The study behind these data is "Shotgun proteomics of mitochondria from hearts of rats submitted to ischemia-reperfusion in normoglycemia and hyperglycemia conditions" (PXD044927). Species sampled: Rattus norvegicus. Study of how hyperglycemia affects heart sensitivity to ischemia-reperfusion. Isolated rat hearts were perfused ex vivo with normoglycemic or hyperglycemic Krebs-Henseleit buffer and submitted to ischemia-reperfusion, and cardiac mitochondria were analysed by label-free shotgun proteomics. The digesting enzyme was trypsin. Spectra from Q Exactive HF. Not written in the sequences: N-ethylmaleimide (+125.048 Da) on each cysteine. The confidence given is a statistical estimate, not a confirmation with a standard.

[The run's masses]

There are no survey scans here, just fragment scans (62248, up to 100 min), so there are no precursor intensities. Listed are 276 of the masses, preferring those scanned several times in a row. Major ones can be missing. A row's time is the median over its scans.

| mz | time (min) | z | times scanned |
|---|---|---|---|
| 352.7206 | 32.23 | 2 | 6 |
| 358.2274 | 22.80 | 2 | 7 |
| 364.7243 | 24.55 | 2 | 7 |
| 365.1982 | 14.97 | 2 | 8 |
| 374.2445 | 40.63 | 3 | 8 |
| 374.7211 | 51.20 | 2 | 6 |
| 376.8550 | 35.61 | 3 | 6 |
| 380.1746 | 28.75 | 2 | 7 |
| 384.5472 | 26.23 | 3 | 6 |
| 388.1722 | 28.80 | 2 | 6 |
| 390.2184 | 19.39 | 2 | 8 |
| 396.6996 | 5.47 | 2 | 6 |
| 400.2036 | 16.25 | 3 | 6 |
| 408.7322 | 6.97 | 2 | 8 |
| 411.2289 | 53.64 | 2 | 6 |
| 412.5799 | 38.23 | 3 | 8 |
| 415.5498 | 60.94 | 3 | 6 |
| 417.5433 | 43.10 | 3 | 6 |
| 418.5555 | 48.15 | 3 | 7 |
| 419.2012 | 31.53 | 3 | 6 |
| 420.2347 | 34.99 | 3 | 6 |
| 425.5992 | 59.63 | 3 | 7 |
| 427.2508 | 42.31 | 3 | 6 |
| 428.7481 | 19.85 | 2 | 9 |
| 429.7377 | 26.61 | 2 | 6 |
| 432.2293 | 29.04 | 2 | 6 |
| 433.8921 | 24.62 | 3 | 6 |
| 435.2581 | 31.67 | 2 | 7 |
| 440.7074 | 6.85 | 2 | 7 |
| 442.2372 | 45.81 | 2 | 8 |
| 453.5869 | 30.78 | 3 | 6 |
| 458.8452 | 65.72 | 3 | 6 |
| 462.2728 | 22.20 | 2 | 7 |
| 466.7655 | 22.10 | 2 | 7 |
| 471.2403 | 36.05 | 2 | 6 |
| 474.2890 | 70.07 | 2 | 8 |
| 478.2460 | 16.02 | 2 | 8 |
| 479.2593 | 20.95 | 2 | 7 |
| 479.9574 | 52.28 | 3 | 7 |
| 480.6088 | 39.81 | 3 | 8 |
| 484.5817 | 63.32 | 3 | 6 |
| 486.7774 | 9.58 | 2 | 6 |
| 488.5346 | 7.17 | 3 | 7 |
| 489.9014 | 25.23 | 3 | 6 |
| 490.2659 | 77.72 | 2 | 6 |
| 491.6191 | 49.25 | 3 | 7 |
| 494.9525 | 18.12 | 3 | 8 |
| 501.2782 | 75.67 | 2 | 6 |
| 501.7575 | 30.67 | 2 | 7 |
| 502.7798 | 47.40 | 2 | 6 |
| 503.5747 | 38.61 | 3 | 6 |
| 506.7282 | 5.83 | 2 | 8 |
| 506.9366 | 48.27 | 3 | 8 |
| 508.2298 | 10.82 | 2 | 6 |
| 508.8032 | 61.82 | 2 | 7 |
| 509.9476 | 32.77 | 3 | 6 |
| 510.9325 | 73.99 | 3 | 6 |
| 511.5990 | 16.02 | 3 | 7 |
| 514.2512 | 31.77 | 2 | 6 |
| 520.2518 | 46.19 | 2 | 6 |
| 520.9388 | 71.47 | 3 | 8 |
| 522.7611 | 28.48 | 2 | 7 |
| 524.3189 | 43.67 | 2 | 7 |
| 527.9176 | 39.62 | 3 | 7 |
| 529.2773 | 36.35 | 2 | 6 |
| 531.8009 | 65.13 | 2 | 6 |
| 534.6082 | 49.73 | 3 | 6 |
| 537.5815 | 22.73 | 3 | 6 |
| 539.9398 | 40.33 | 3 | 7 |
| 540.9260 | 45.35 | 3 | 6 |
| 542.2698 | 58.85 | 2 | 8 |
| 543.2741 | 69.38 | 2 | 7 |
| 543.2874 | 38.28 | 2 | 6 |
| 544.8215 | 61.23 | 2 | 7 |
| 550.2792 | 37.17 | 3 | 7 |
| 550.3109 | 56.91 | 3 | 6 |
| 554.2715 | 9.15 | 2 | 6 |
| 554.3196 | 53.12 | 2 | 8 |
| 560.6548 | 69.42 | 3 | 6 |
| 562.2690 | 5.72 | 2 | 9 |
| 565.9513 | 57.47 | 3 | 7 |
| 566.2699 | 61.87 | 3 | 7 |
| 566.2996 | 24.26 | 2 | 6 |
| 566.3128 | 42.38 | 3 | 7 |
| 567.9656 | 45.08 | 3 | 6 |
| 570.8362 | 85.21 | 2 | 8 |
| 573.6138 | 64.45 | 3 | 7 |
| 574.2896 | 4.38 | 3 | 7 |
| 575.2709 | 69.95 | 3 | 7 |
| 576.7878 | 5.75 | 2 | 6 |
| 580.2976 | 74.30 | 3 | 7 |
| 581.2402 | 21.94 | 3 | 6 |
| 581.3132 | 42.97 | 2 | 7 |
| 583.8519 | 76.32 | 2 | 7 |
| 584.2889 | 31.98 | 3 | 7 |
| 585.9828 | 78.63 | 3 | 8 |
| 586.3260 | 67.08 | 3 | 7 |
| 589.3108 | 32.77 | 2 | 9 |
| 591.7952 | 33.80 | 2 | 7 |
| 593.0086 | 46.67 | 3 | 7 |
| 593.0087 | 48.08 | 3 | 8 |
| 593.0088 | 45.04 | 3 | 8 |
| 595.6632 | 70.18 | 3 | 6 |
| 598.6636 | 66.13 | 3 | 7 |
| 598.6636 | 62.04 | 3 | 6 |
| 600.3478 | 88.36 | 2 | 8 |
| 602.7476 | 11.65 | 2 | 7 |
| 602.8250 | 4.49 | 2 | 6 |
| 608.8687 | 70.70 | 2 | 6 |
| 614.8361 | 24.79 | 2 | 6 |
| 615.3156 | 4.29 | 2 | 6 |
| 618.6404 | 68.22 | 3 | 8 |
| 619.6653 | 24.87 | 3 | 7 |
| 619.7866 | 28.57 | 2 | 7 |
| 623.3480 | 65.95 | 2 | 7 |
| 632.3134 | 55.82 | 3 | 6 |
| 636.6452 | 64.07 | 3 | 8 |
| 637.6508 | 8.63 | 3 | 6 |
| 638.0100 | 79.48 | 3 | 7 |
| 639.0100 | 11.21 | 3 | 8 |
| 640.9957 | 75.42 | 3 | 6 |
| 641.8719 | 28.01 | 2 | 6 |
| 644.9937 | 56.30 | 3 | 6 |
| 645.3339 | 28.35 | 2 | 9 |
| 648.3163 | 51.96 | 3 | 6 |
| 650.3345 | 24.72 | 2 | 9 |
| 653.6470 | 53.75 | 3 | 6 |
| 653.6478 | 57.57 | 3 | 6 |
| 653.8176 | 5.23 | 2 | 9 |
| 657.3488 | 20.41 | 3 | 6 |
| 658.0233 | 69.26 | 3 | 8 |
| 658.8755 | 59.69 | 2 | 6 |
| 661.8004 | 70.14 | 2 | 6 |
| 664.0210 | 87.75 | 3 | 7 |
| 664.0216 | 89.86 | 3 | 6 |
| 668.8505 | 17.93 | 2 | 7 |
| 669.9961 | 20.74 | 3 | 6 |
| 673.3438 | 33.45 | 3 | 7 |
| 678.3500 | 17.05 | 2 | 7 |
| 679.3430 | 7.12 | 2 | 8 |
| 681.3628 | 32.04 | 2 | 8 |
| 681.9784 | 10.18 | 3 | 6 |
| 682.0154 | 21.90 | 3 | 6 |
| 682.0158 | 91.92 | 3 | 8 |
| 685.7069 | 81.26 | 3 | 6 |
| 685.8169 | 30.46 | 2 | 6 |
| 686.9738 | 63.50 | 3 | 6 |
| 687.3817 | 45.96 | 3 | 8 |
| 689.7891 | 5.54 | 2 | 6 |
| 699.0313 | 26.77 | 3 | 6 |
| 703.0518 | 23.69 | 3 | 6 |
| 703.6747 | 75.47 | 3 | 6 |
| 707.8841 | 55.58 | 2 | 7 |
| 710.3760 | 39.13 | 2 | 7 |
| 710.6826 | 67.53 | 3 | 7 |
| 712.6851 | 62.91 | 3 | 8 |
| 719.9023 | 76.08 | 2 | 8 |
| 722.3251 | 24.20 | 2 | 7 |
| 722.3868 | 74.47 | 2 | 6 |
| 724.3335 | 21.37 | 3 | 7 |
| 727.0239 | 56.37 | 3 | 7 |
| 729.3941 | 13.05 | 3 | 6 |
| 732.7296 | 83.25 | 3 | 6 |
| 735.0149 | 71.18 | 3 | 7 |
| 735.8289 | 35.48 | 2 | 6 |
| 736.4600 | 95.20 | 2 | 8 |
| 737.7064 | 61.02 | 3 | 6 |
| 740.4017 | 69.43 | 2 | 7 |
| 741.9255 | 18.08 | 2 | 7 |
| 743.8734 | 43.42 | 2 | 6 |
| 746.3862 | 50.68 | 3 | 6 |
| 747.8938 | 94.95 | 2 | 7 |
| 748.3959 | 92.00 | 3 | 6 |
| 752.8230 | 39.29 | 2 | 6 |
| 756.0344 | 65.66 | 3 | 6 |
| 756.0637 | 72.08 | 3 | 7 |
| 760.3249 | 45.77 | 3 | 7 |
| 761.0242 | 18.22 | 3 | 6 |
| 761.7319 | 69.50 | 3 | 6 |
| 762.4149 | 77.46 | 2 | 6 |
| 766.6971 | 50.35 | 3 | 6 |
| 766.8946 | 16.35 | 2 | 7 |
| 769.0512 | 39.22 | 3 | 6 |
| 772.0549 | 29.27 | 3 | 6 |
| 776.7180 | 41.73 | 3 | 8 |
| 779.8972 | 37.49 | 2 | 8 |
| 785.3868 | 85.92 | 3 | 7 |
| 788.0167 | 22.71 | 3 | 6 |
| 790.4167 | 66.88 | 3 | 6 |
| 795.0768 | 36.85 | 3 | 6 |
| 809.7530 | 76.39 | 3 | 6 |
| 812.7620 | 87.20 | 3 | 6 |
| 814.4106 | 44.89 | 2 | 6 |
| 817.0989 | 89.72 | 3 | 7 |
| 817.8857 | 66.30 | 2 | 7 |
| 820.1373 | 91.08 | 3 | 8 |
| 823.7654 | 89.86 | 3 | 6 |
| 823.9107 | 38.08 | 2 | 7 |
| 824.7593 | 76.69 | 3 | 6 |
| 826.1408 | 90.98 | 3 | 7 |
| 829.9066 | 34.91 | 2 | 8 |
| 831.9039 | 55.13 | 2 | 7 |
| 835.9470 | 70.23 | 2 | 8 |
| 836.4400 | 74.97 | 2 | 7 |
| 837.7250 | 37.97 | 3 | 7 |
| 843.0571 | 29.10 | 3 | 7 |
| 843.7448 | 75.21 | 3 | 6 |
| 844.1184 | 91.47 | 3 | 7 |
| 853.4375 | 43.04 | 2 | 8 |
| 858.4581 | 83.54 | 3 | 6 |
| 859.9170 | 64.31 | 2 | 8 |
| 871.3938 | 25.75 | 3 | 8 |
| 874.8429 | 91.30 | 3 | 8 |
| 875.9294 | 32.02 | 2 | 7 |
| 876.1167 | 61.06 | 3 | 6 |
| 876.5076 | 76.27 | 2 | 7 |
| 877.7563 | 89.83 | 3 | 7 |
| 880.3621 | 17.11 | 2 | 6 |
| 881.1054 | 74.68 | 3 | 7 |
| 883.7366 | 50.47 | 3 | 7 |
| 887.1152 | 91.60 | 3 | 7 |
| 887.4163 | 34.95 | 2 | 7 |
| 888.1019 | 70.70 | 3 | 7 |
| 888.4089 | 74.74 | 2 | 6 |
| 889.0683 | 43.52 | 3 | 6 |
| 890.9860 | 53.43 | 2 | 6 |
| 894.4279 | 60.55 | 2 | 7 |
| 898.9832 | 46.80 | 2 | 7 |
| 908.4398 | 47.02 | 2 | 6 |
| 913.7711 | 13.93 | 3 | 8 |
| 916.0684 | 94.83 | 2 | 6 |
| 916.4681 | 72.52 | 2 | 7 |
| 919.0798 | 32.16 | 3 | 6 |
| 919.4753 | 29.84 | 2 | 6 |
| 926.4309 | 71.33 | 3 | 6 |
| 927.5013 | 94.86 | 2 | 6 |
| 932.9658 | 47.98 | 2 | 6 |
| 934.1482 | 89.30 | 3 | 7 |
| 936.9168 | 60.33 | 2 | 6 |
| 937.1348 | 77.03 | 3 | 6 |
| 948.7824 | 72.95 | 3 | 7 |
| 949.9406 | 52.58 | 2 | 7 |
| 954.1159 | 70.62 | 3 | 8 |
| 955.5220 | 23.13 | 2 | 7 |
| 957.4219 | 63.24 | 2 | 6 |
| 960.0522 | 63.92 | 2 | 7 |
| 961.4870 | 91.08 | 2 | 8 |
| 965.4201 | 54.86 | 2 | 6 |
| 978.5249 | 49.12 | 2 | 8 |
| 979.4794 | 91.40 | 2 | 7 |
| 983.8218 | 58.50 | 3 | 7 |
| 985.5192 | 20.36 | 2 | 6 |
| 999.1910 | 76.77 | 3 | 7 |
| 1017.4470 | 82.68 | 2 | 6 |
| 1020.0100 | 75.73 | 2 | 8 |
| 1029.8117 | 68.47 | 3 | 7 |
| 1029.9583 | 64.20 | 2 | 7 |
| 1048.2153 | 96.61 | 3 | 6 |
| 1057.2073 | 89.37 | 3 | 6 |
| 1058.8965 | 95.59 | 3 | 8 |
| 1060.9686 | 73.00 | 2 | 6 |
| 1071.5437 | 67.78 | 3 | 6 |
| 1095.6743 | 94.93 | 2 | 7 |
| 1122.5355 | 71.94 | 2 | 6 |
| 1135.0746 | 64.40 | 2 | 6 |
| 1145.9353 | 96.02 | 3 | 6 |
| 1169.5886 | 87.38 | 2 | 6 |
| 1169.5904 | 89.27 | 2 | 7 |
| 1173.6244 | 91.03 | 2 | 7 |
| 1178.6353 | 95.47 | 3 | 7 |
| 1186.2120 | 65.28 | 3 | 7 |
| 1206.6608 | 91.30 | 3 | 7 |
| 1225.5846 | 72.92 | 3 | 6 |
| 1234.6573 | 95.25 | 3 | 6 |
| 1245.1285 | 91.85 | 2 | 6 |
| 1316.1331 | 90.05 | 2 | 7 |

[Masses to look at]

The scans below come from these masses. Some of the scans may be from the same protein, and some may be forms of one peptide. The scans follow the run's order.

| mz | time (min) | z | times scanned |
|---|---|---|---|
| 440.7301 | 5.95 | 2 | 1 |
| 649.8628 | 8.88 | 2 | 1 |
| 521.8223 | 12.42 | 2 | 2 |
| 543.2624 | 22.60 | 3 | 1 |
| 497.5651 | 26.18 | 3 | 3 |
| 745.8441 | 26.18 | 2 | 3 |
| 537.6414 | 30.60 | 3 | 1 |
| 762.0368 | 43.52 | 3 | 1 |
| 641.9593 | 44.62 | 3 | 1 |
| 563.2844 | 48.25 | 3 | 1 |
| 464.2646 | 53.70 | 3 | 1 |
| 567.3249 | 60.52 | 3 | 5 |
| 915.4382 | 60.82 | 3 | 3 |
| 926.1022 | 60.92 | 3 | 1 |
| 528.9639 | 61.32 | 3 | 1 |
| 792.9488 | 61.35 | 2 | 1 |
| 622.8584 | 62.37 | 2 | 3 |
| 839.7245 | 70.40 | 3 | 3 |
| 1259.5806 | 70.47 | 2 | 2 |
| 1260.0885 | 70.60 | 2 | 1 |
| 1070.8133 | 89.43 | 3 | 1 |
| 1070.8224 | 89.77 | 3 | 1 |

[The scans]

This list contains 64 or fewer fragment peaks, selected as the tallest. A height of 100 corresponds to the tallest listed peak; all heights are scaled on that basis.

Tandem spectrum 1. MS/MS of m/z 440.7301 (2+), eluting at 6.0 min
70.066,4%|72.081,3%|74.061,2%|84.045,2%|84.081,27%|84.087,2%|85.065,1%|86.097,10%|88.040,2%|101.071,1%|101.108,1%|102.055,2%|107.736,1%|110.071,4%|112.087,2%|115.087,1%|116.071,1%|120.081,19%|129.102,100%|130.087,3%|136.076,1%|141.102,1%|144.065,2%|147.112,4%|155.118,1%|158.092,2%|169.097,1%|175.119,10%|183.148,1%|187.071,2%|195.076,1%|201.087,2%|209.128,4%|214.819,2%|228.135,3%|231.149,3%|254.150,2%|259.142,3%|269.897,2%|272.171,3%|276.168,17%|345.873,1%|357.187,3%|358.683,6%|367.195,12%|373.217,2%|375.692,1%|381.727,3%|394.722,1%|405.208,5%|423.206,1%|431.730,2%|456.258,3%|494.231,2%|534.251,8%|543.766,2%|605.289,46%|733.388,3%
Putative IDs: {"FKAEETR": 0.99}
Source protein: RCG33529, isoform CRA_c (rCG_33529, A6HIL3)
Peak assignments: b5 605.29, imm K-NH3 84.08, imm F 120.08, b2 276.17, y6 2+ 367.20, y1 175.12, y4 534.25, y6-NH3 2+ 358.68, y3 405.21, y6 733.39, b2-NH3 259.14, y1-NH3 158.09, imm R-NH3 112.09, imm E-H2O 84.05, imm E 102.06, imm T 74.06, imm K 101.11

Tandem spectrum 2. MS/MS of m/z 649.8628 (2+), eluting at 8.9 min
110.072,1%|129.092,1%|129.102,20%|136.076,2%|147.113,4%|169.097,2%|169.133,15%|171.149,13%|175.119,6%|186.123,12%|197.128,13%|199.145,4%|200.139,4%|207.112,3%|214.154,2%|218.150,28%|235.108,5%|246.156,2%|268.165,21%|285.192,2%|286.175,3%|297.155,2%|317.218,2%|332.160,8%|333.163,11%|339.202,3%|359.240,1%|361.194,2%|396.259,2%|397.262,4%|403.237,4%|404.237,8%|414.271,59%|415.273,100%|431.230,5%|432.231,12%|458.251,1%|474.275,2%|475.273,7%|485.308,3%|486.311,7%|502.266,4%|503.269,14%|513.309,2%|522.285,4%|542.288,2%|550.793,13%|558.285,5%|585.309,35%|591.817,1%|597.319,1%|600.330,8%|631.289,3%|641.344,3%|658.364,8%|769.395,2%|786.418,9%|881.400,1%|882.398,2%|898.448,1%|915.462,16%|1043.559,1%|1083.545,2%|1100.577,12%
Putative IDs: {"VVGKEQGQNLAR": 0.99}
Source protein: Ras-related protein Rap-1A (Rap1a, P62836) (or a close relative)
Peak assignments: y8 915.46, y10 2+ 550.79, a2 171.15, y10 1100.58, y7 786.42, y6 658.36, y11 2+ 600.33, y1 175.12, y9 2+ 522.29, b2 199.15, a5 485.31, precursor-NH3 2+ 641.34, y2 246.16, b5 513.31, y7-NH3 769.40, y10-NH3 1083.55, y11-NH3 2+ 591.82, y3 359.24, y9 1043.56

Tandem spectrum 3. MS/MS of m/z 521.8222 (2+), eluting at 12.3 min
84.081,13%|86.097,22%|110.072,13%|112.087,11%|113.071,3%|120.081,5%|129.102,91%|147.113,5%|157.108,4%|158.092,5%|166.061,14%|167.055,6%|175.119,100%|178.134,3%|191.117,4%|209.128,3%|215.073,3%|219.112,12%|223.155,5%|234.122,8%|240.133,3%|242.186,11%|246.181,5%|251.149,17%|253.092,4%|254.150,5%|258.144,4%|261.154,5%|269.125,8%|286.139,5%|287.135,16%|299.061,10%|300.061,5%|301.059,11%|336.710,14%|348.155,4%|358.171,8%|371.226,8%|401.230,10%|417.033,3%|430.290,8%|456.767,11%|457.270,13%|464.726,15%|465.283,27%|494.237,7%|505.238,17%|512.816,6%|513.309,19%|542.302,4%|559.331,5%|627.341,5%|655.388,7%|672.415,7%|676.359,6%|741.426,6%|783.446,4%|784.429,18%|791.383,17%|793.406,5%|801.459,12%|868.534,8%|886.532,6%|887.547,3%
Putative IDs: {"LKELEVRR": 0.99}
Source protein: NADH dehydrogenase [ubiquinone] 1 beta subcomplex subunit 5, mitochondrial (Ndufb5, D4A565)
Peak assignments: y1 175.12, y7 2+ 465.28, imm L/I 86.10, precursor-NH3 2+ 513.31, y6-NH3 784.43, y5 2+ 336.71, imm K-NH3 84.08, y6 801.46, b2 242.19, y7-NH3 2+ 456.77, imm R-NH3 112.09, y6 2+ 401.23, b7 868.53, y3 430.29, b3 371.23, y5-NH3 655.39, y5 672.42, precursor-H2O 2+ 512.82, y1-NH3 158.09, y4 559.33, int KE 258.14, y6-H2O 783.45, y1-H2O 157.11, y4-NH3 542.30, int KE-H2O 240.13

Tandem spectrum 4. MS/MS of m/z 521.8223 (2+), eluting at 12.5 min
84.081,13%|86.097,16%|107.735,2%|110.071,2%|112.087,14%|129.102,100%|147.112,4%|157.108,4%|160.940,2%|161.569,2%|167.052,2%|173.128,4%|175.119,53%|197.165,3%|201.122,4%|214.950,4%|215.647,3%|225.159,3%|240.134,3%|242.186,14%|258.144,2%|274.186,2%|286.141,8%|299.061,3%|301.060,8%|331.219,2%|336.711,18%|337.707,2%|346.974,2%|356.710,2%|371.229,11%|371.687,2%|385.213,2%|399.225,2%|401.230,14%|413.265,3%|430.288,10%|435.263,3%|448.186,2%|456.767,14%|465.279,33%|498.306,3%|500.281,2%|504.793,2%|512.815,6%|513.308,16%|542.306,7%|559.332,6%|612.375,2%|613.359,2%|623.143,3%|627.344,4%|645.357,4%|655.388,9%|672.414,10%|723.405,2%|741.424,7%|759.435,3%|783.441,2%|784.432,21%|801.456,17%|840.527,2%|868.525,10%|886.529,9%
The same precursor as scan 3 and at about the same time. Shared peaks include scan 3's y1, y3, y4, y5, y5 2+, y6, y6 2+ and y7 2+.
Putative IDs: {"LKELEVRR": 0.99}
Source protein: NADH dehydrogenase [ubiquinone] 1 beta subcomplex subunit 5, mitochondrial (Ndufb5, D4A565)
Peak assignments: y1 175.12, y7 2+ 465.28, y6-NH3 784.43, y5 2+ 336.71, y6 801.46, imm L/I 86.10, precursor-NH3 2+ 513.31, y6 2+ 401.23, b2 242.19, y7-NH3 2+ 456.77, imm R-NH3 112.09, imm K-NH3 84.08, b3 371.23, b7 868.53, y3 430.29, y5 672.41, y5-NH3 655.39, y4-NH3 542.31, y4 559.33, precursor-H2O 2+ 512.82, y1-H2O 157.11, y3-NH3 413.27, int KE-H2O 240.13, b2-NH3 225.16, int LEVR 498.31, y6-H2O 783.44, b5 613.36, int KE 258.14, a7 840.53, y2 331.22

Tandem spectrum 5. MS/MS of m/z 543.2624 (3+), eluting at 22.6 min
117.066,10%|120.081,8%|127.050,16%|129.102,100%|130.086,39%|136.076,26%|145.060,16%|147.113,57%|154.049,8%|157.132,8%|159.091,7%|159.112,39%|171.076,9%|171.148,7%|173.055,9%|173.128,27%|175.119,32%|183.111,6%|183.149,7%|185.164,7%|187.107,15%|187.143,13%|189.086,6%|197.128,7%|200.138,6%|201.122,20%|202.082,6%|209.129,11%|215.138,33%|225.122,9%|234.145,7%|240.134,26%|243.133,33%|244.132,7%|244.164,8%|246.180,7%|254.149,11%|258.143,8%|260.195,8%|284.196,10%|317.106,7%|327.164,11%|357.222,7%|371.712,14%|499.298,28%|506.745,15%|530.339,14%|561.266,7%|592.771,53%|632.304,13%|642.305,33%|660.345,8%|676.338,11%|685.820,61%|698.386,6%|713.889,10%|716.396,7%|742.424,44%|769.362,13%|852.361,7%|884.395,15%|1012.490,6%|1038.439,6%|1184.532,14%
Putative IDs: {"GSLSVGDKDHACSVK": 0.99}
Source protein: Prostacyclin synthase (Ptgis, Q62969)
Peak assignments: y1-H2O 129.10, y12 2+ 685.82, y1 147.11, y10 2+ 592.77, y1-NH3 130.09, y11 2+ 642.31, b3-H2O 240.13, b2-H2O 127.05, b2 145.06, y8 2+ 506.75, y7 884.40, y10 1184.53, y5 632.30, y6 769.36, b4-H2O 327.16, a2 117.07, b3 258.14, y4 561.27, y2 246.18, y8 1012.49

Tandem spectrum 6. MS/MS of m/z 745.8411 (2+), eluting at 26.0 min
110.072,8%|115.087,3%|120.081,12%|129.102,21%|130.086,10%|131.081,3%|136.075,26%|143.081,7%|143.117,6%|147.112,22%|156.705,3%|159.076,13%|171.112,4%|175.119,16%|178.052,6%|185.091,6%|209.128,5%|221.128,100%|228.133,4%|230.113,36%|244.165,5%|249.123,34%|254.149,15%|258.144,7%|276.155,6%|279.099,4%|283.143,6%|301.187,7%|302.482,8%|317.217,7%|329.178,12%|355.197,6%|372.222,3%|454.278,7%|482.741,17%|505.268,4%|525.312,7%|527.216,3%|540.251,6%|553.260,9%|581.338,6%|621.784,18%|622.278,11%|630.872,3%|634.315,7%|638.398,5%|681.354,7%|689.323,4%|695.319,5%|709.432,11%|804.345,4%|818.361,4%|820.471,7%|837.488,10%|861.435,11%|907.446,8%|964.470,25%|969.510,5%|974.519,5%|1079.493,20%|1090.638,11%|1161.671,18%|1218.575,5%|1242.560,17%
Putative IDs: {"TFYDGPEKNYEK": 0.99}
Source protein: NADH dehydrogenase [ubiquinone] 1 beta subcomplex subunit 5, mitochondrial (Ndufb5, D4A565)
Peak assignments: a2 221.13, b2 249.12, imm Y 136.08, y8 964.47, y1 147.11, y1-H2O 129.10, y9 1079.49, y10 2+ 621.78, y10 1242.56, y8 2+ 482.74, imm F 120.08, y1-NH3 130.09, y4 553.26, y7 907.45, y5 681.35, y2-H2O 258.14, y2 276.16, int PEK 355.20, y9 2+ 540.25, y11 2+ 695.32, int YD 279.10, b4 527.22

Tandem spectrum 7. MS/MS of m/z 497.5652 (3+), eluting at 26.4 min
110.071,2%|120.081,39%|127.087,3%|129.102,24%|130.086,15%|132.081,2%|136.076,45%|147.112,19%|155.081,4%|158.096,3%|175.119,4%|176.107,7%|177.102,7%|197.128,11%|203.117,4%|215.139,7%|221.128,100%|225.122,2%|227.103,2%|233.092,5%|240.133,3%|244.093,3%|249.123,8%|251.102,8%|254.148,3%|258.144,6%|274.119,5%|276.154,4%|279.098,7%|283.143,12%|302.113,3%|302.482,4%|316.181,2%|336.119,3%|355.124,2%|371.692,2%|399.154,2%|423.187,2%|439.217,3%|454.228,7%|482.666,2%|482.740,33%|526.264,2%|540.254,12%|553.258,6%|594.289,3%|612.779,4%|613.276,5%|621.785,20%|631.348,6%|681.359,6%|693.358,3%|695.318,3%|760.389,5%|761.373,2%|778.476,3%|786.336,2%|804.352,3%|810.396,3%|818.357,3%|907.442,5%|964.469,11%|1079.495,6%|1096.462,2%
Same neutral mass as scan 6, in a different charge state and at about the same time. Recurring here: that scan's y5, y7, y8, y8 2+, y9, y9 2+, y10 2+ and y11 2+.
Putative IDs: {"TFYDGPEKNYEK": 0.99}
Source protein: NADH dehydrogenase [ubiquinone] 1 beta subcomplex subunit 5, mitochondrial (Ndufb5, D4A565)
Peak assignments: a2 221.13, imm Y 136.08, imm F 120.08, y8 2+ 482.74, y1-H2O 129.10, y10 2+ 621.79, y1 147.11, y1-NH3 130.09, y9 2+ 540.25, y8 964.47, int YD-CO 251.10, b2 249.12, int YD 279.10, y7 2+ 454.23, y9 1079.50, y4 553.26, y2-H2O 258.14, y5 681.36, y10-NH3 2+ 613.28, y7 907.44, y10-H2O 2+ 612.78, y2 276.15, int GP 155.08, y11 2+ 695.32, y3 439.22, int YDG 336.12, y6 810.40, int GP-CO 127.09, int PE 227.10

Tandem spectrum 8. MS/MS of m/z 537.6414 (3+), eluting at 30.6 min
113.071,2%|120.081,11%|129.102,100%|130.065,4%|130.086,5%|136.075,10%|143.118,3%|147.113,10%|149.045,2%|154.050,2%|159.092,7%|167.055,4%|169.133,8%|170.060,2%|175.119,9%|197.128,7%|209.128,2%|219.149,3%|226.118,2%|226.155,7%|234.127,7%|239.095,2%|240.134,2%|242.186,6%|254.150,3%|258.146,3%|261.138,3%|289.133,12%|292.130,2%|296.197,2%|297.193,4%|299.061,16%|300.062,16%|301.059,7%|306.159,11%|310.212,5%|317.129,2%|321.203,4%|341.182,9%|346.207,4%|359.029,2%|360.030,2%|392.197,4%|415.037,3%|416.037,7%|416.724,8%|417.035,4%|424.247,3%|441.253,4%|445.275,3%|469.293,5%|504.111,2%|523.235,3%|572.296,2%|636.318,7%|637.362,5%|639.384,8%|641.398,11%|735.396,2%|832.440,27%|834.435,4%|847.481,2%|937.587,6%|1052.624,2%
Putative IDs: {"WFPKDPAKPVVAQK": 0.99}
Source protein: RCG33529, isoform CRA_c (rCG_33529, A6HIL3)
Peak assignments: y1-H2O 129.10, a2 306.16, imm F 120.08, y6 641.40, y1 147.11, int PKD 341.18, y12 2+ 639.38, imm W 159.09, y9 937.59, int PKDPAK 637.36, y1-NH3 130.09, y9 2+ 469.29, y6 2+ 321.20, y3 346.21, int PAK 297.19, y4 445.28, y2-NH3 258.15, y10 1052.62, int PVV 296.20

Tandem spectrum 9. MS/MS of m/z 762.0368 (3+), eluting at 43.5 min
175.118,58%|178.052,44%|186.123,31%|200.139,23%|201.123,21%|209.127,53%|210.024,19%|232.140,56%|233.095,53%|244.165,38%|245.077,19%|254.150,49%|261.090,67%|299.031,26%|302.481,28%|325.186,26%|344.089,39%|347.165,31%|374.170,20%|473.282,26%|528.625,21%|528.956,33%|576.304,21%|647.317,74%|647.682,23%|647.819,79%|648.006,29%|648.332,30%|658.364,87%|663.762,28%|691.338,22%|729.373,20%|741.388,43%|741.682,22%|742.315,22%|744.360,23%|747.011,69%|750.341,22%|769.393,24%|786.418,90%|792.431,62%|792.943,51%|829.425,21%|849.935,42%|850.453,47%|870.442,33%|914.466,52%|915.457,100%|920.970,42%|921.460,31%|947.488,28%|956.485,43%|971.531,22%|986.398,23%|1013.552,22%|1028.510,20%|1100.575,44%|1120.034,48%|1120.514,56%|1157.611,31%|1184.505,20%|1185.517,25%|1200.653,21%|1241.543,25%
Relative to scan 2, this peptide measures about 985.38 Da heavier. The peaks in common include scan 2's y1, y6, y7, y8 and y10.
Putative IDs: {"CDLEDERVVGKEQGQNLAR": 0.99}
Source protein: Ras-related protein Rap-1A (Rap1a, P62836) (or a close relative)
Peak assignments: y8 915.46, y7 786.42, y6 658.36, y14 2+ 792.43, y1 175.12, y16 2+ 914.47, y10 1100.58, y15 2+ 849.94, b2 344.09, y4 473.28, b10 1241.54, y7-NH3 769.39, y18 2+ 1028.51

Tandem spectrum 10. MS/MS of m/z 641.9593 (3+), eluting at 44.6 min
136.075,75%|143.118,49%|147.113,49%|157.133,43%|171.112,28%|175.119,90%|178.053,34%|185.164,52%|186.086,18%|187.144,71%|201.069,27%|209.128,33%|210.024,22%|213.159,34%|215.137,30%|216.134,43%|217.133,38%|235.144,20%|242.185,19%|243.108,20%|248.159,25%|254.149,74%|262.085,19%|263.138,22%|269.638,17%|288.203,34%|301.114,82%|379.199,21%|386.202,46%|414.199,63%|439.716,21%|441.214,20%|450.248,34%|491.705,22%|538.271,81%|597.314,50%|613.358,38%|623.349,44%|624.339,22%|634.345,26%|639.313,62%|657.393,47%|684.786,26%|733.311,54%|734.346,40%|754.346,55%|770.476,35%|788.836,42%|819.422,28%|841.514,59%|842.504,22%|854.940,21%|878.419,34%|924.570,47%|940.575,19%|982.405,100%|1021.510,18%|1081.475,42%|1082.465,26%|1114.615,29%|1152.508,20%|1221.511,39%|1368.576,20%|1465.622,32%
Putative IDs: {"SKNQPFCDGSHFFQR selected as M+1": 0.98}
Source protein: RCG33529, isoform CRA_c (rCG_33529, A6HIL3)
Peak assignments: y1 175.12, y11 2+ 733.31, y4 597.31, b2 216.13, y12-NH3 2+ 788.84, y9 1221.51, y7 878.42, y3 450.25, y11 1465.62, y10 2+ 684.79, y7 2+ 439.72, b4-NH3 441.21, y10 1368.58, b5-NH3 2+ 269.64

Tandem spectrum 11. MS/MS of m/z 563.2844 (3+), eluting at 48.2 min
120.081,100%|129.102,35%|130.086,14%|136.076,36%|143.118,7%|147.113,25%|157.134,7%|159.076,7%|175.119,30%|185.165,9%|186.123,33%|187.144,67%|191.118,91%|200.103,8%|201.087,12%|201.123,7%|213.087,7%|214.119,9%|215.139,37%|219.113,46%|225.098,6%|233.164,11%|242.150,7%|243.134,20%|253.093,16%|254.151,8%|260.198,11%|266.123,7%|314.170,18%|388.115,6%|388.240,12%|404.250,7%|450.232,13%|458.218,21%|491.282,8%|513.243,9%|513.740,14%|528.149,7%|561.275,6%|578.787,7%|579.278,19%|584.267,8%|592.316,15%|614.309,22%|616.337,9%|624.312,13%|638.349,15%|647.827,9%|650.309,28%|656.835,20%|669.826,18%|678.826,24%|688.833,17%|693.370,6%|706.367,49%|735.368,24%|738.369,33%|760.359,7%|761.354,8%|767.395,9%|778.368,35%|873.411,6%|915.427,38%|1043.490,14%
Putative IDs: {"AFLEALQHQAETSSR": 0.99}
Source protein: Heat shock protein 75 kDa, mitochondrial (Trap1, Q5XHZ0)
Peak assignments: imm F 120.08, a2 191.12, b2 219.11, y8 915.43, int LE-CO 215.14, y7 778.37, y1 175.12, y6 650.31, y12 2+ 678.83, y13 2+ 735.37, y11 2+ 614.31, y8 2+ 458.22, int LE 243.13, y5 579.28, int LEA 314.17, y12-H2O 2+ 669.83, y9 1043.49, y9-NH3 2+ 513.74, y4 450.23, int EA 201.09, y9-H2O 2+ 513.24, int QA 200.10, y10 2+ 578.79, int QH 266.12, int LQ 242.15, y7-H2O 760.36
Probably mixed in: NVQAEEM[+15.9949]VEFSSGLK [z=3] - y1 147.11, b2 214.12, y2 260.20, y4 404.25, y5 491.28, y6 638.35, y7 767.40

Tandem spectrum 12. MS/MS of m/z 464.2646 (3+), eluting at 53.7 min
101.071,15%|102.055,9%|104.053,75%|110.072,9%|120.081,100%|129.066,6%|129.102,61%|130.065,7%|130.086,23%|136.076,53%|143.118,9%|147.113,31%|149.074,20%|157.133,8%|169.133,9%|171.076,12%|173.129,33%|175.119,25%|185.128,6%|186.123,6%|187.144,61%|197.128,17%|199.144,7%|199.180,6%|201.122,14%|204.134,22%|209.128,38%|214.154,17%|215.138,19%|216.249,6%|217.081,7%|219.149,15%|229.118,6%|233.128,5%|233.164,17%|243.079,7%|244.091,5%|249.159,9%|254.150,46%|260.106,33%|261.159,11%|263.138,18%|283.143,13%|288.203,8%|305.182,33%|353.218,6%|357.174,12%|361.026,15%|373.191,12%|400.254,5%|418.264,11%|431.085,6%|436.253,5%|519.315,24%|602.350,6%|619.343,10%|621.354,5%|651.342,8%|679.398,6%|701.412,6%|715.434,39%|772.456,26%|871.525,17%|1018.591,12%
Putative IDs: {"TLYQLQAERIR": 0.30}
Source protein: UDP-N-acetylhexosamine pyrophosphorylase-like protein 1 (Uap1l1, B5DEH4), if the peptide is right
Peak assignments: a2 187.14, imm Y 136.08, y6 772.46, y1 175.12, b2 215.14, b2-H2O 197.13, imm Q 101.07, b5 619.34, imm E 102.06, y2 288.20

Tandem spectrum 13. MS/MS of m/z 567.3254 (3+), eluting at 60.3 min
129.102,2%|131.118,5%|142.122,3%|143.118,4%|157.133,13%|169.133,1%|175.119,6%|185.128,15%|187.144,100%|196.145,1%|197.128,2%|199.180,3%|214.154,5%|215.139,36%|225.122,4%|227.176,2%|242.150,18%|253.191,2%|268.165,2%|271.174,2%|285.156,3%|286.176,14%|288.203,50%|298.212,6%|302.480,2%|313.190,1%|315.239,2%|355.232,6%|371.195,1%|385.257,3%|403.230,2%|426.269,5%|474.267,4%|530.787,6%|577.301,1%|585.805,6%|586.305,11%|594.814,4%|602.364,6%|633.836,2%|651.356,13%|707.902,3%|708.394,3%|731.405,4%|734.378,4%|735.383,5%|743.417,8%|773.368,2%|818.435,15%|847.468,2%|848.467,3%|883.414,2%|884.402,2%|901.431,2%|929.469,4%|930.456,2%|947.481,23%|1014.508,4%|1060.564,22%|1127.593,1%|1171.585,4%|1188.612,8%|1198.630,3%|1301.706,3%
Putative IDs: {"TLAILQIESEKADLR": 0.99}
Source protein: NADH dehydrogenase [ubiquinone] 1 beta subcomplex subunit 5, mitochondrial (Ndufb5, D4A565)
Peak assignments: a2 187.14, y2 288.20, b2 215.14, y8 947.48, y9 1060.56, int LQ 242.15, int LA 185.13, y7 818.44, b3 286.18, y11 2+ 651.36, int LA-CO 157.13, y10-NH3 2+ 586.31, y10 1188.61, y13 2+ 743.42, int ILQ 355.23, y5 602.36, int LAI 298.21, y9 2+ 530.79, y10-H2O 2+ 585.81, y1 175.12, int AILQ 426.27, int LQ-CO 214.15, y4 474.27, y10 2+ 594.81, y6 731.41, y8-H2O 929.47, y10-NH3 1171.59, y11 1301.71, int IL-CO 199.18, y12 2+ 707.90, b2-H2O 197.13, y3 403.23, b3-H2O 268.17, int IL 227.18, y8-NH3 930.46, y2-NH3 271.17, int QIE 371.20

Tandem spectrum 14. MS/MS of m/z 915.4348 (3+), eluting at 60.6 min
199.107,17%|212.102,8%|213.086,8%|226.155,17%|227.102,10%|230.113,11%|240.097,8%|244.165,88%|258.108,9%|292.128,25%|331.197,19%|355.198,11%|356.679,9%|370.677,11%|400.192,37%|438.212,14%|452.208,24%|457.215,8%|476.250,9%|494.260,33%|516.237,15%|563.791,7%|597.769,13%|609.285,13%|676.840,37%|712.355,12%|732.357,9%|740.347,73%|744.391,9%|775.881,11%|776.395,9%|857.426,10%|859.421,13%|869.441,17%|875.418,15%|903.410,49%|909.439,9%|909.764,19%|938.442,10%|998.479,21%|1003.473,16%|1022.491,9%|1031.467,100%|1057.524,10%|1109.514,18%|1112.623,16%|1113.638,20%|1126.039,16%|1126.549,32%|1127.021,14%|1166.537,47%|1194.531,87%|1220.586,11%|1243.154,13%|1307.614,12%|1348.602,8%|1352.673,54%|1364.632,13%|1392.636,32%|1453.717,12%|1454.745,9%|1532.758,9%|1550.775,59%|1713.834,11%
Putative IDs: {"ARGDGPWYQYPTPEKEFIDYSPK": 0.99}
Source protein: NADH dehydrogenase [ubiquinone] 1 beta subcomplex subunit 5, mitochondrial (Ndufb5, D4A565)
Peak assignments: b9 1031.47, y2 244.17, b10 1194.53, b7 740.35, y13 1550.78, y11 1352.67, b8 903.41, a10 1166.54, b4 400.19, y11 2+ 676.84, y4 494.26, b12 1392.64, int YQ 292.13, b8 2+ 452.21, y8 998.48, y3 331.20, precursor-NH3 3+ 909.76, int PT 199.11, y2-H2O 226.16, y7 869.44, a9 1003.47, a8 875.42, b9 2+ 516.24, b10 2+ 597.77, a12 1364.63, y5 609.29, a7 712.36, y12 1453.72, y14 1713.83, b7 2+ 370.68, int PEK 355.20, b16 2+ 938.44, int PE 227.10, y14 2+ 857.43, y13-H2O 1532.76, precursor-H2O 3+ 909.44, int PEKEFI 744.39, y4-H2O 476.25, b5 457.22, y9 2+ 563.79

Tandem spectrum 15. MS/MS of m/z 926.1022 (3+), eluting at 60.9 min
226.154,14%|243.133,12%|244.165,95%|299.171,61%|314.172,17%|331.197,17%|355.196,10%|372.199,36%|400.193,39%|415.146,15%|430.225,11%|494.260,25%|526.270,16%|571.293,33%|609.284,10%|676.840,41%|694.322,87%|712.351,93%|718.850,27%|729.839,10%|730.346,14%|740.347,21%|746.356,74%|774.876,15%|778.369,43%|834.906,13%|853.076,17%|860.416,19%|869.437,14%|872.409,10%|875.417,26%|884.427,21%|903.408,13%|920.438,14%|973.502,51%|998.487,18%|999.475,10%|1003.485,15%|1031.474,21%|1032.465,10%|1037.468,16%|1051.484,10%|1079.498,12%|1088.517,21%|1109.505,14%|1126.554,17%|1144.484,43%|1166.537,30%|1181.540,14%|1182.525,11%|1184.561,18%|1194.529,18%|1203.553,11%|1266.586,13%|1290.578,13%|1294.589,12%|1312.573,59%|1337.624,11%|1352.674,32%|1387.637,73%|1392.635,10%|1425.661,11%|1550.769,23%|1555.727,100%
Putative IDs: no reliable match

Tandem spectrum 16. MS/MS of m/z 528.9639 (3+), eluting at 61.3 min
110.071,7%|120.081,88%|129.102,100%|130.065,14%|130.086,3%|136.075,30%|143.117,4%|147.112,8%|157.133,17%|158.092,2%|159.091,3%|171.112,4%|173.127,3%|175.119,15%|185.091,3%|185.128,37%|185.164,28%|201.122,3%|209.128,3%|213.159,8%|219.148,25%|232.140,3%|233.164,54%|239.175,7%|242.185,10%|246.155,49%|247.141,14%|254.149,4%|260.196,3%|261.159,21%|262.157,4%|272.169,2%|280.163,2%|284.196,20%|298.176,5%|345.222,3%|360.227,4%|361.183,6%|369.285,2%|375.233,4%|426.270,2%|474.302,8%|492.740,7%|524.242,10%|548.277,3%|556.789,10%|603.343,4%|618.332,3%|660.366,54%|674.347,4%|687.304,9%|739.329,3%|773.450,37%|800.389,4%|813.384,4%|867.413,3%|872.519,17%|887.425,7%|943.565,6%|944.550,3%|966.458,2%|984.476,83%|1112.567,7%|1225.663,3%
Putative IDs: {"LFVIKPSLYYDAR": 0.99}
Source protein: NADH dehydrogenase [ubiquinone] 1 beta subcomplex subunit 5, mitochondrial (Ndufb5, D4A565)
Peak assignments: imm F 120.08, y8 984.48, a2 233.16, y2 246.16, imm Y 136.08, int VI-CO 185.16, b2 261.16, y1 175.12, y9 2+ 556.79, int IK 242.19, y4 524.24, y5 687.30, int VI 213.16, y9 1112.57, y7 887.43, y8 2+ 492.74, y3 361.18, int PSL 298.18, y6 800.39, b3 360.23, int SL-CO 173.13, int PSLYYD 739.33, int SL 201.12, int PS 185.09, y9-NH3 2+ 548.28, y10 1225.66, int IKPS 426.27, y8-H2O 966.46, int PSL-H2O 280.16, y1-NH3 158.09
Probably mixed in: LAVIGEVLSR [z=2] - b2 185.13, b3 284.20, y3 375.23, y4 474.30, y5 603.34, y6 660.37, y7 773.45, y8 872.52

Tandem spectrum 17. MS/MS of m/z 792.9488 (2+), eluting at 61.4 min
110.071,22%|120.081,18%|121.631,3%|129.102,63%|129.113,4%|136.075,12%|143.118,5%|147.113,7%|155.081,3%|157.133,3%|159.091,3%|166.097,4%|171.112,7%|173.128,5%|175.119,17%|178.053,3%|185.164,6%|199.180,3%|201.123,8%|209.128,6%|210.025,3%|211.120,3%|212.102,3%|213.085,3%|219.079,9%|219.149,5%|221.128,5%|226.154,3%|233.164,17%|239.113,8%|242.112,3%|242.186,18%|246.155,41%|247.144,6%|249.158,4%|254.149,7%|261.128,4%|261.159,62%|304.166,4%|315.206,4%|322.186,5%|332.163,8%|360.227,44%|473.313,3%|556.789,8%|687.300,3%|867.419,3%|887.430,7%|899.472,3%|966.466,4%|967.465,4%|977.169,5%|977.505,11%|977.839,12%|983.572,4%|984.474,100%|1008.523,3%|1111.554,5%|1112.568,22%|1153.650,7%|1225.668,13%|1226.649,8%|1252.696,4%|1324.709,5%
The same neutral mass as scan 16, in a different charge state and at about the same time. Recurring here: scan 16's y1, y2, y5, y7, y8, y9, y9 2+ and y10.
Putative IDs: {"LFVIKPSLYYDAR": 0.90}
Source protein: NADH dehydrogenase [ubiquinone] 1 beta subcomplex subunit 5, mitochondrial (Ndufb5, D4A565)
Peak assignments: y8 984.47, b2 261.16, b3 360.23, y2 246.16, y9 1112.57, int IK 242.19, imm F 120.08, a2 233.16, y1 175.12, y10 1225.67, imm Y 136.08, y9 2+ 556.79, int SL 201.12, y7 887.43, int FV 247.14, int SL-CO 173.13, int FV-CO 219.15, y11 1324.71, imm R 129.11, y8-NH3 967.47, y8-H2O 966.47, y5 687.30, b4 473.31, int KP 226.15

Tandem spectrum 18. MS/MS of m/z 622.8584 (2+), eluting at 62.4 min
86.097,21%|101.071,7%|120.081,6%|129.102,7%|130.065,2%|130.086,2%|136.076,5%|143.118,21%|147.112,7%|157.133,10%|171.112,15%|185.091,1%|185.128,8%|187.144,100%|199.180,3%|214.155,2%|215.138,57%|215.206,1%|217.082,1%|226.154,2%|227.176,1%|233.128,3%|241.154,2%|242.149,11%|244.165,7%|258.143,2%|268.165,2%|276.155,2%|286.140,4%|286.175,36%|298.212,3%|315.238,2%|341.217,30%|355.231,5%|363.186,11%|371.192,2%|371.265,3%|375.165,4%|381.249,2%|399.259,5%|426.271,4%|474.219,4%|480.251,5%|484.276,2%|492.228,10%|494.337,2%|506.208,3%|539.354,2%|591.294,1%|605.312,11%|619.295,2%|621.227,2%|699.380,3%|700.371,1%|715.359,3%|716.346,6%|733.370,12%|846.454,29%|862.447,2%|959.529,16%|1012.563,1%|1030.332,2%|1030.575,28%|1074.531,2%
Compared with scan 13, the neutral mass is about 455.25 Da lighter. Shared peaks include scan 13's b2 and b3. Moved by the same mass: scan 13's y5 to 147.11 (y1 here), y6 to 276.16 (y2 here), y7 to 363.19 (y3 here), y8 to 492.23 (y4 here), y9 to 605.31 (y5 here).
Putative IDs: {"TLAILQIESEK": 0.99}
Source protein: NADH dehydrogenase [ubiquinone] 1 beta subcomplex subunit 5, mitochondrial (Ndufb5, D4A565)
Peak assignments: a2 187.14, b2 215.14, b3 286.18, y7 846.45, y9 1030.58, imm L/I 86.10, y8 959.53, y6 733.37, int LQ 242.15, y3 363.19, y5 605.31, int LA-CO 157.13, y4 492.23, int LA 185.13, y1 147.11, y1-H2O 129.10, imm Q 101.07, y6-NH3 716.35, int ILQ 355.23, b4 399.26, y4-H2O 474.22, int AILQ 426.27, a4 371.27, int LAI 298.21, y6-H2O 715.36, int IL-CO 199.18, int LQIE 484.28, y1-NH3 130.09, y2-H2O 258.14, int LQ-CO 214.16, b4-H2O 381.25, b3-H2O 268.17, y2 276.16, int QIE 371.19, b5-H2O 494.34, y9-H2O 1012.56, int IL 227.18, int ES 217.08
Probably mixed in: GLDPYNMLPPK [z=2] - b2 171.11, y2 244.17, b3 286.14, y3 341.22, y6 699.38, y7 862.45, y9 1074.53

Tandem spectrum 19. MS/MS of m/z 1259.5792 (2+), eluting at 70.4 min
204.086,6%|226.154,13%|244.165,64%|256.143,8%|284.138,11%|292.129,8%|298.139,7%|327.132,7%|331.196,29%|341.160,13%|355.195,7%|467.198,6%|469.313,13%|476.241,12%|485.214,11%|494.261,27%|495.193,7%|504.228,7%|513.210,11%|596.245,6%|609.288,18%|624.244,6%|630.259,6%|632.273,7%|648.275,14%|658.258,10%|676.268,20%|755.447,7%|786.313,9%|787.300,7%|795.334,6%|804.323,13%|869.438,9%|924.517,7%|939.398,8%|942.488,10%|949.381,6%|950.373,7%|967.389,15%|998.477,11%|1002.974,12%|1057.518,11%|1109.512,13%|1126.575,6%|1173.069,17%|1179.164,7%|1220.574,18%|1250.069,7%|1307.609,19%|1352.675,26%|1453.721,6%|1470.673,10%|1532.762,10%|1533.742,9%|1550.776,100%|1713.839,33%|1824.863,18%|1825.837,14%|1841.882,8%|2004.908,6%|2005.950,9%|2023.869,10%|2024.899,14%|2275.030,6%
Putative IDs: {"GDGPWYQYPTPEKEFIDYSPK selected as M+1": 0.90}
Source protein: NADH dehydrogenase [ubiquinone] 1 beta subcomplex subunit 5, mitochondrial (Ndufb5, D4A565)
Peak assignments: y13 1550.78, y2 244.17, y14 1713.84, y3 331.20, y4 494.26, y11 1352.68, b6 676.27, y5 609.29, y15-NH3 1824.86, y19 2+ 1173.07, b8 967.39, a6 648.28, int GPW 341.16, b7 804.32, y2-H2O 226.15, y16 2+ 1002.97, a5 485.21, y8 998.48, int PW 284.14, b5 513.21, y13-H2O 1532.76, b6-H2O 658.26, b17 2023.87, b7-H2O 786.31, y13-NH3 1533.74, y7 869.44, int YQ 292.13, y15 1841.88, int PW-CO 256.14, a8 939.40, b8-NH3 950.37, b5-H2O 495.19, int PEK 355.20, precursor-H2O 2+ 1250.07, b7-NH3 787.30, b4 327.13, b8-H2O 949.38, y12 1453.72, y9 1126.58

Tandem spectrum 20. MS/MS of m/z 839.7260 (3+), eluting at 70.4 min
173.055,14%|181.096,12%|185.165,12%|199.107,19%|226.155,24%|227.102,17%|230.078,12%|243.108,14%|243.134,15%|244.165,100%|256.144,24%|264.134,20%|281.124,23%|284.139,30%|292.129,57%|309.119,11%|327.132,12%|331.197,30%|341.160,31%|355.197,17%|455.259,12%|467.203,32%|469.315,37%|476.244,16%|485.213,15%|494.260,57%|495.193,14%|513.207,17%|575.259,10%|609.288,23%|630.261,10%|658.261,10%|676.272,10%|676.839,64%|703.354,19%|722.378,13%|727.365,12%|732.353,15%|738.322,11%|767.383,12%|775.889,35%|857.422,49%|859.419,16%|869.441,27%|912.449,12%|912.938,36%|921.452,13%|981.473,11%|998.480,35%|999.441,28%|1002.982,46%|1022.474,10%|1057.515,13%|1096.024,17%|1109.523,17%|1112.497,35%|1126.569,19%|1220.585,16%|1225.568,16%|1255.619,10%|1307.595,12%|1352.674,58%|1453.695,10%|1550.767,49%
Against scan 14, this peptide measures about 227.13 Da lighter. The peaks in common include that scan's y4, y5, y7, y8, y11, y11 2+, y13 and y14 2+. Shifted by that mass: scan 14's b8 to 676.27 (b6 here).
Putative IDs: {"GDGPWYQYPTPEKEFIDYSPK": 0.99}
Source protein: NADH dehydrogenase [ubiquinone] 1 beta subcomplex subunit 5, mitochondrial (Ndufb5, D4A565)
Peak assignments: y2 244.17, y11 2+ 676.84, y11 1352.67, int YQ 292.13, y4 494.26, y13 1550.77, y14 2+ 857.42, y16 2+ 1002.98, y15-NH3 2+ 912.94, y8 998.48, y13 2+ 775.89, int GPW 341.16, int PW 284.14, y3 331.20, y7 869.44, y2-H2O 226.16, int PW-CO 256.14, y5 609.29, int YQ-CO 264.13, y9 1126.57, int PT 199.11, int PEK 355.20, int PE 227.10, b5 513.21, y17 2+ 1096.02, y4-H2O 476.24, a5 485.21, b5-H2O 495.19, b2 173.06, y6 722.38, y15 2+ 921.45, y13-NH3 2+ 767.38, y15-H2O 2+ 912.45, b4 327.13, b3 230.08, int PT-H2O 181.10, y12 2+ 727.37, int PWYQY 738.32, b4-H2O 309.12, int PWYQ 575.26, b6-H2O 658.26, b6 676.27, y10 1255.62

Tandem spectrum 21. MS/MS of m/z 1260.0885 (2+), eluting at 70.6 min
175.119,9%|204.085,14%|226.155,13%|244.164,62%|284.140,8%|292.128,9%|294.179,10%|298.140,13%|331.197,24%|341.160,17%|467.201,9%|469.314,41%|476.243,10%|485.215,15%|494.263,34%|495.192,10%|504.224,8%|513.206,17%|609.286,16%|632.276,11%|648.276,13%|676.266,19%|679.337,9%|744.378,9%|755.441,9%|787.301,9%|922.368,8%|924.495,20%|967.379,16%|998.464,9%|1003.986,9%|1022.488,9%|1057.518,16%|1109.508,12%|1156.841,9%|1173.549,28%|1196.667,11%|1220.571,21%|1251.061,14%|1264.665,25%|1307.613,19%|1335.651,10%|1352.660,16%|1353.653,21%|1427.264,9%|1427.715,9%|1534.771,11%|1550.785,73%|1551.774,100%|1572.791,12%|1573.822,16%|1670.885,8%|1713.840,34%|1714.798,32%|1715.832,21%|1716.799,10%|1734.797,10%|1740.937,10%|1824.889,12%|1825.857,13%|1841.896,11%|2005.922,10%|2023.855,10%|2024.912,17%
Putative IDs: {"GDGPWYQYPTPEKEFIDYSPK selected as M+2": 0.98}
Source protein: NADH dehydrogenase [ubiquinone] 1 beta subcomplex subunit 5, mitochondrial (Ndufb5, D4A565)
Peak assignments: y13 1550.79, y2 244.16, y14 1713.84, y4 494.26, y3 331.20, y11 isotope 1353.65, b6 676.27, int GPW 341.16, b5 513.21, b8 967.38, y11 1352.66, y5 609.29, a5 485.22, y2-H2O 226.16, a6 648.28, y15-NH3 1824.89, y15 1841.90, b17-H2O 2005.92, y4-H2O 476.24, y11-NH3 1335.65, b5-H2O 495.19, b7-NH3 787.30, y8 998.46, int GPWY 504.22

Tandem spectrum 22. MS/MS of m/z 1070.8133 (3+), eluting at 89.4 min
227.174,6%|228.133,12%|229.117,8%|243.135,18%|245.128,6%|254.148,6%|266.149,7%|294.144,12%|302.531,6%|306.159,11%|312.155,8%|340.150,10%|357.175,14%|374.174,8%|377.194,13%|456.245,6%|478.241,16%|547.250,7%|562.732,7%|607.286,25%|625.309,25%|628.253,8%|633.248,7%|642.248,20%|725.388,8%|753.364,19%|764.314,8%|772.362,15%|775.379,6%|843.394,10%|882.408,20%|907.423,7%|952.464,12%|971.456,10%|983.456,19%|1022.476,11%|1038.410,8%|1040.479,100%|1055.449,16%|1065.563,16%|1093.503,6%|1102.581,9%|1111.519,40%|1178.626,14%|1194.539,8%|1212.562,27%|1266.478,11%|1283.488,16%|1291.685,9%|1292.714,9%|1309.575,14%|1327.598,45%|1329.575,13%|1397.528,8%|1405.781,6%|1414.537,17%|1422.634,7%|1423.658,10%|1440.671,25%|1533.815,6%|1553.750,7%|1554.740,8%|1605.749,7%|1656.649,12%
Putative IDs: {"QVEVDCQQCMLEILDTAGTEQFTAMR selected as M+1": 0.99}
Source protein: Ras-related protein Rap-1A (Rap1a, P62836)
Peak assignments: y9 1040.48, y12 1327.60, y10 1111.52, y11 1212.56, y5 625.31, y13 1440.67, y7 882.41, y6 753.36, y8 983.46, int LE 243.14, b10 1414.54, b9 1283.49, b8 1055.45, y4 478.24, y12-H2O 1309.58, b3 357.18, y3 377.19, b12 1656.65, b2 228.13, b9-NH3 1266.48, y9-H2O 1022.48, y2 306.16, b3-NH3 340.15, y13-NH3 1423.66, int MLE 374.17, int VE 229.12, y14 isotope 1554.74, y11-H2O 1194.54, b8-NH3 1038.41, y10-H2O 2+ 547.25, y14 1553.75, int IL 227.17, y10-H2O 1093.50, int ML 245.13, b4 456.25

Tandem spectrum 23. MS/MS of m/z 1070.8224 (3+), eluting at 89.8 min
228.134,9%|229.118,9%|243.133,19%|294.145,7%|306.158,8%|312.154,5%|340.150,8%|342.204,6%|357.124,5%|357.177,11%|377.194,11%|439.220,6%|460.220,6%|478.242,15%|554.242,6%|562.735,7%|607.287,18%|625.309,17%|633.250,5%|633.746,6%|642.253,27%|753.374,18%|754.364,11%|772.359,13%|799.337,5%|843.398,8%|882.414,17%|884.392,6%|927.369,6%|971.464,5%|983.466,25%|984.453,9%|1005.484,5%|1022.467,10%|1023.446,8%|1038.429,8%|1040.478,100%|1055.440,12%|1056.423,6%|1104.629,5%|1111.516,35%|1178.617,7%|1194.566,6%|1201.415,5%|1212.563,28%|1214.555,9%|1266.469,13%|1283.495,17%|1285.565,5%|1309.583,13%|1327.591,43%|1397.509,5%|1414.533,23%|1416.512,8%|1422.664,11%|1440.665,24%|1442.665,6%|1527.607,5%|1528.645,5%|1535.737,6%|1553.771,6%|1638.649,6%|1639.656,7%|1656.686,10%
Putative IDs: {"QVEVDCQQCMLEILDTAGTEQFTAMR selected as M+1": 0.99}
Source protein: Ras-related protein Rap-1A (Rap1a, P62836)
Peak assignments: y9 1040.48, y12 1327.59, y10 1111.52, y11 1212.56, y8 983.47, y13 1440.67, b10 1414.53, int LE 243.13, y6 753.37, y7 882.41, y5 625.31, b9 1283.50, y4 478.24, y12-H2O 1309.58, b9-NH3 1266.47, b8 1055.44, y13-H2O 1422.66, b3 357.18, y3 377.19, b12 1656.69, y9-H2O 1022.47, b2 228.13, int VE 229.12, y9-NH3 1023.45, y2 306.16, b3-NH3 340.15, b8-NH3 1038.43, b12-NH3 1639.66, b4-NH3 439.22, y11-H2O 1194.57, int ILD 342.20, y14-H2O 1535.74, b12-H2O 1638.65, y14 1553.77, b5-NH3 554.24, int CQ 357.12, b10-NH3 1397.51, b6 799.34, b11 1527.61

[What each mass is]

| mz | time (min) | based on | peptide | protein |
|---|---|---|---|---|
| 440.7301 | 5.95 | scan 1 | FKAEETR | RCG33529, isoform CRA_c (A6HIL3) |
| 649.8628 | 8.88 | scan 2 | VVGKEQGQNLAR | Rap1a (or a close relative) |
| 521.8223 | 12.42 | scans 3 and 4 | LKELEVRR | Ndufb5 |
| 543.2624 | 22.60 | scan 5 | GSLSVGDKDHACSVK | Ptgis |
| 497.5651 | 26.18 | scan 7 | TFYDGPEKNYEK | Ndufb5 |
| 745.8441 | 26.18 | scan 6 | TFYDGPEKNYEK | Ndufb5 |
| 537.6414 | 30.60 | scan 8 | WFPKDPAKPVVAQK | RCG33529, isoform CRA_c (A6HIL3) |
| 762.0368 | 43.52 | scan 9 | CDLEDERVVGKEQGQNLAR | Rap1a (or a close relative) |
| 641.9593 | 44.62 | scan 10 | SKNQPFCDGSHFFQR selected as M+1 | RCG33529, isoform CRA_c (A6HIL3) |
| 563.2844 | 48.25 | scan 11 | AFLEALQHQAETSSR | Trap1 |
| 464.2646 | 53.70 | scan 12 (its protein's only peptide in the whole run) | TLYQLQAERIR (only a guess) | Uap1l1, if the peptide is right (rests on one peptide) |
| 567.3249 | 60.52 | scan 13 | TLAILQIESEKADLR | Ndufb5 |
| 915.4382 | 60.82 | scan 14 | ARGDGPWYQYPTPEKEFIDYSPK | Ndufb5 |
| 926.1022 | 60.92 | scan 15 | unknown | - |
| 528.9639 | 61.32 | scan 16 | LFVIKPSLYYDAR | Ndufb5 |
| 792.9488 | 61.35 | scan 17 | LFVIKPSLYYDAR | Ndufb5 |
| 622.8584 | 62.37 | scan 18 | TLAILQIESEK | Ndufb5 |
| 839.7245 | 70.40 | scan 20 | GDGPWYQYPTPEKEFIDYSPK | Ndufb5 |
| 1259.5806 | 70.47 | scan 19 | GDGPWYQYPTPEKEFIDYSPK selected as M+1 | Ndufb5 |
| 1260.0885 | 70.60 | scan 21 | GDGPWYQYPTPEKEFIDYSPK selected as M+2 | Ndufb5 |
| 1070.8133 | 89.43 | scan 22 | QVEVDCQQCMLEILDTAGTEQFTAMR selected as M+1 | Rap1a |
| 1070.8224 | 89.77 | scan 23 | QVEVDCQQCMLEILDTAGTEQFTAMR selected as M+1 | Rap1a |

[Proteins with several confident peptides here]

- Scans 1, 8 and 10: 3 peptides of RCG33529, isoform CRA_c (rCG_33529, A6HIL3). These scans cover residues 41-54, 75-89 and 97-103 of its 137 residues.
- Scans 2, 9, 22 and 23: 3 peptides of Ras-related protein Rap-1A (Rap1a, P62836). These scans cover residues 43-68 and 118-136 of its 184 residues. 2 of the peptides could also come from a close relative.
- Scans 3, 4, 6, 7, 13, 14, 16, 17, 18, 19, 20 and 21: 7 peptides of NADH dehydrogenase [ubiquinone] 1 beta subcomplex subunit 5, mitochondrial (Ndufb5, D4A565). These scans cover residues 96-108, 166-200 and 204-226 of its 231 residues.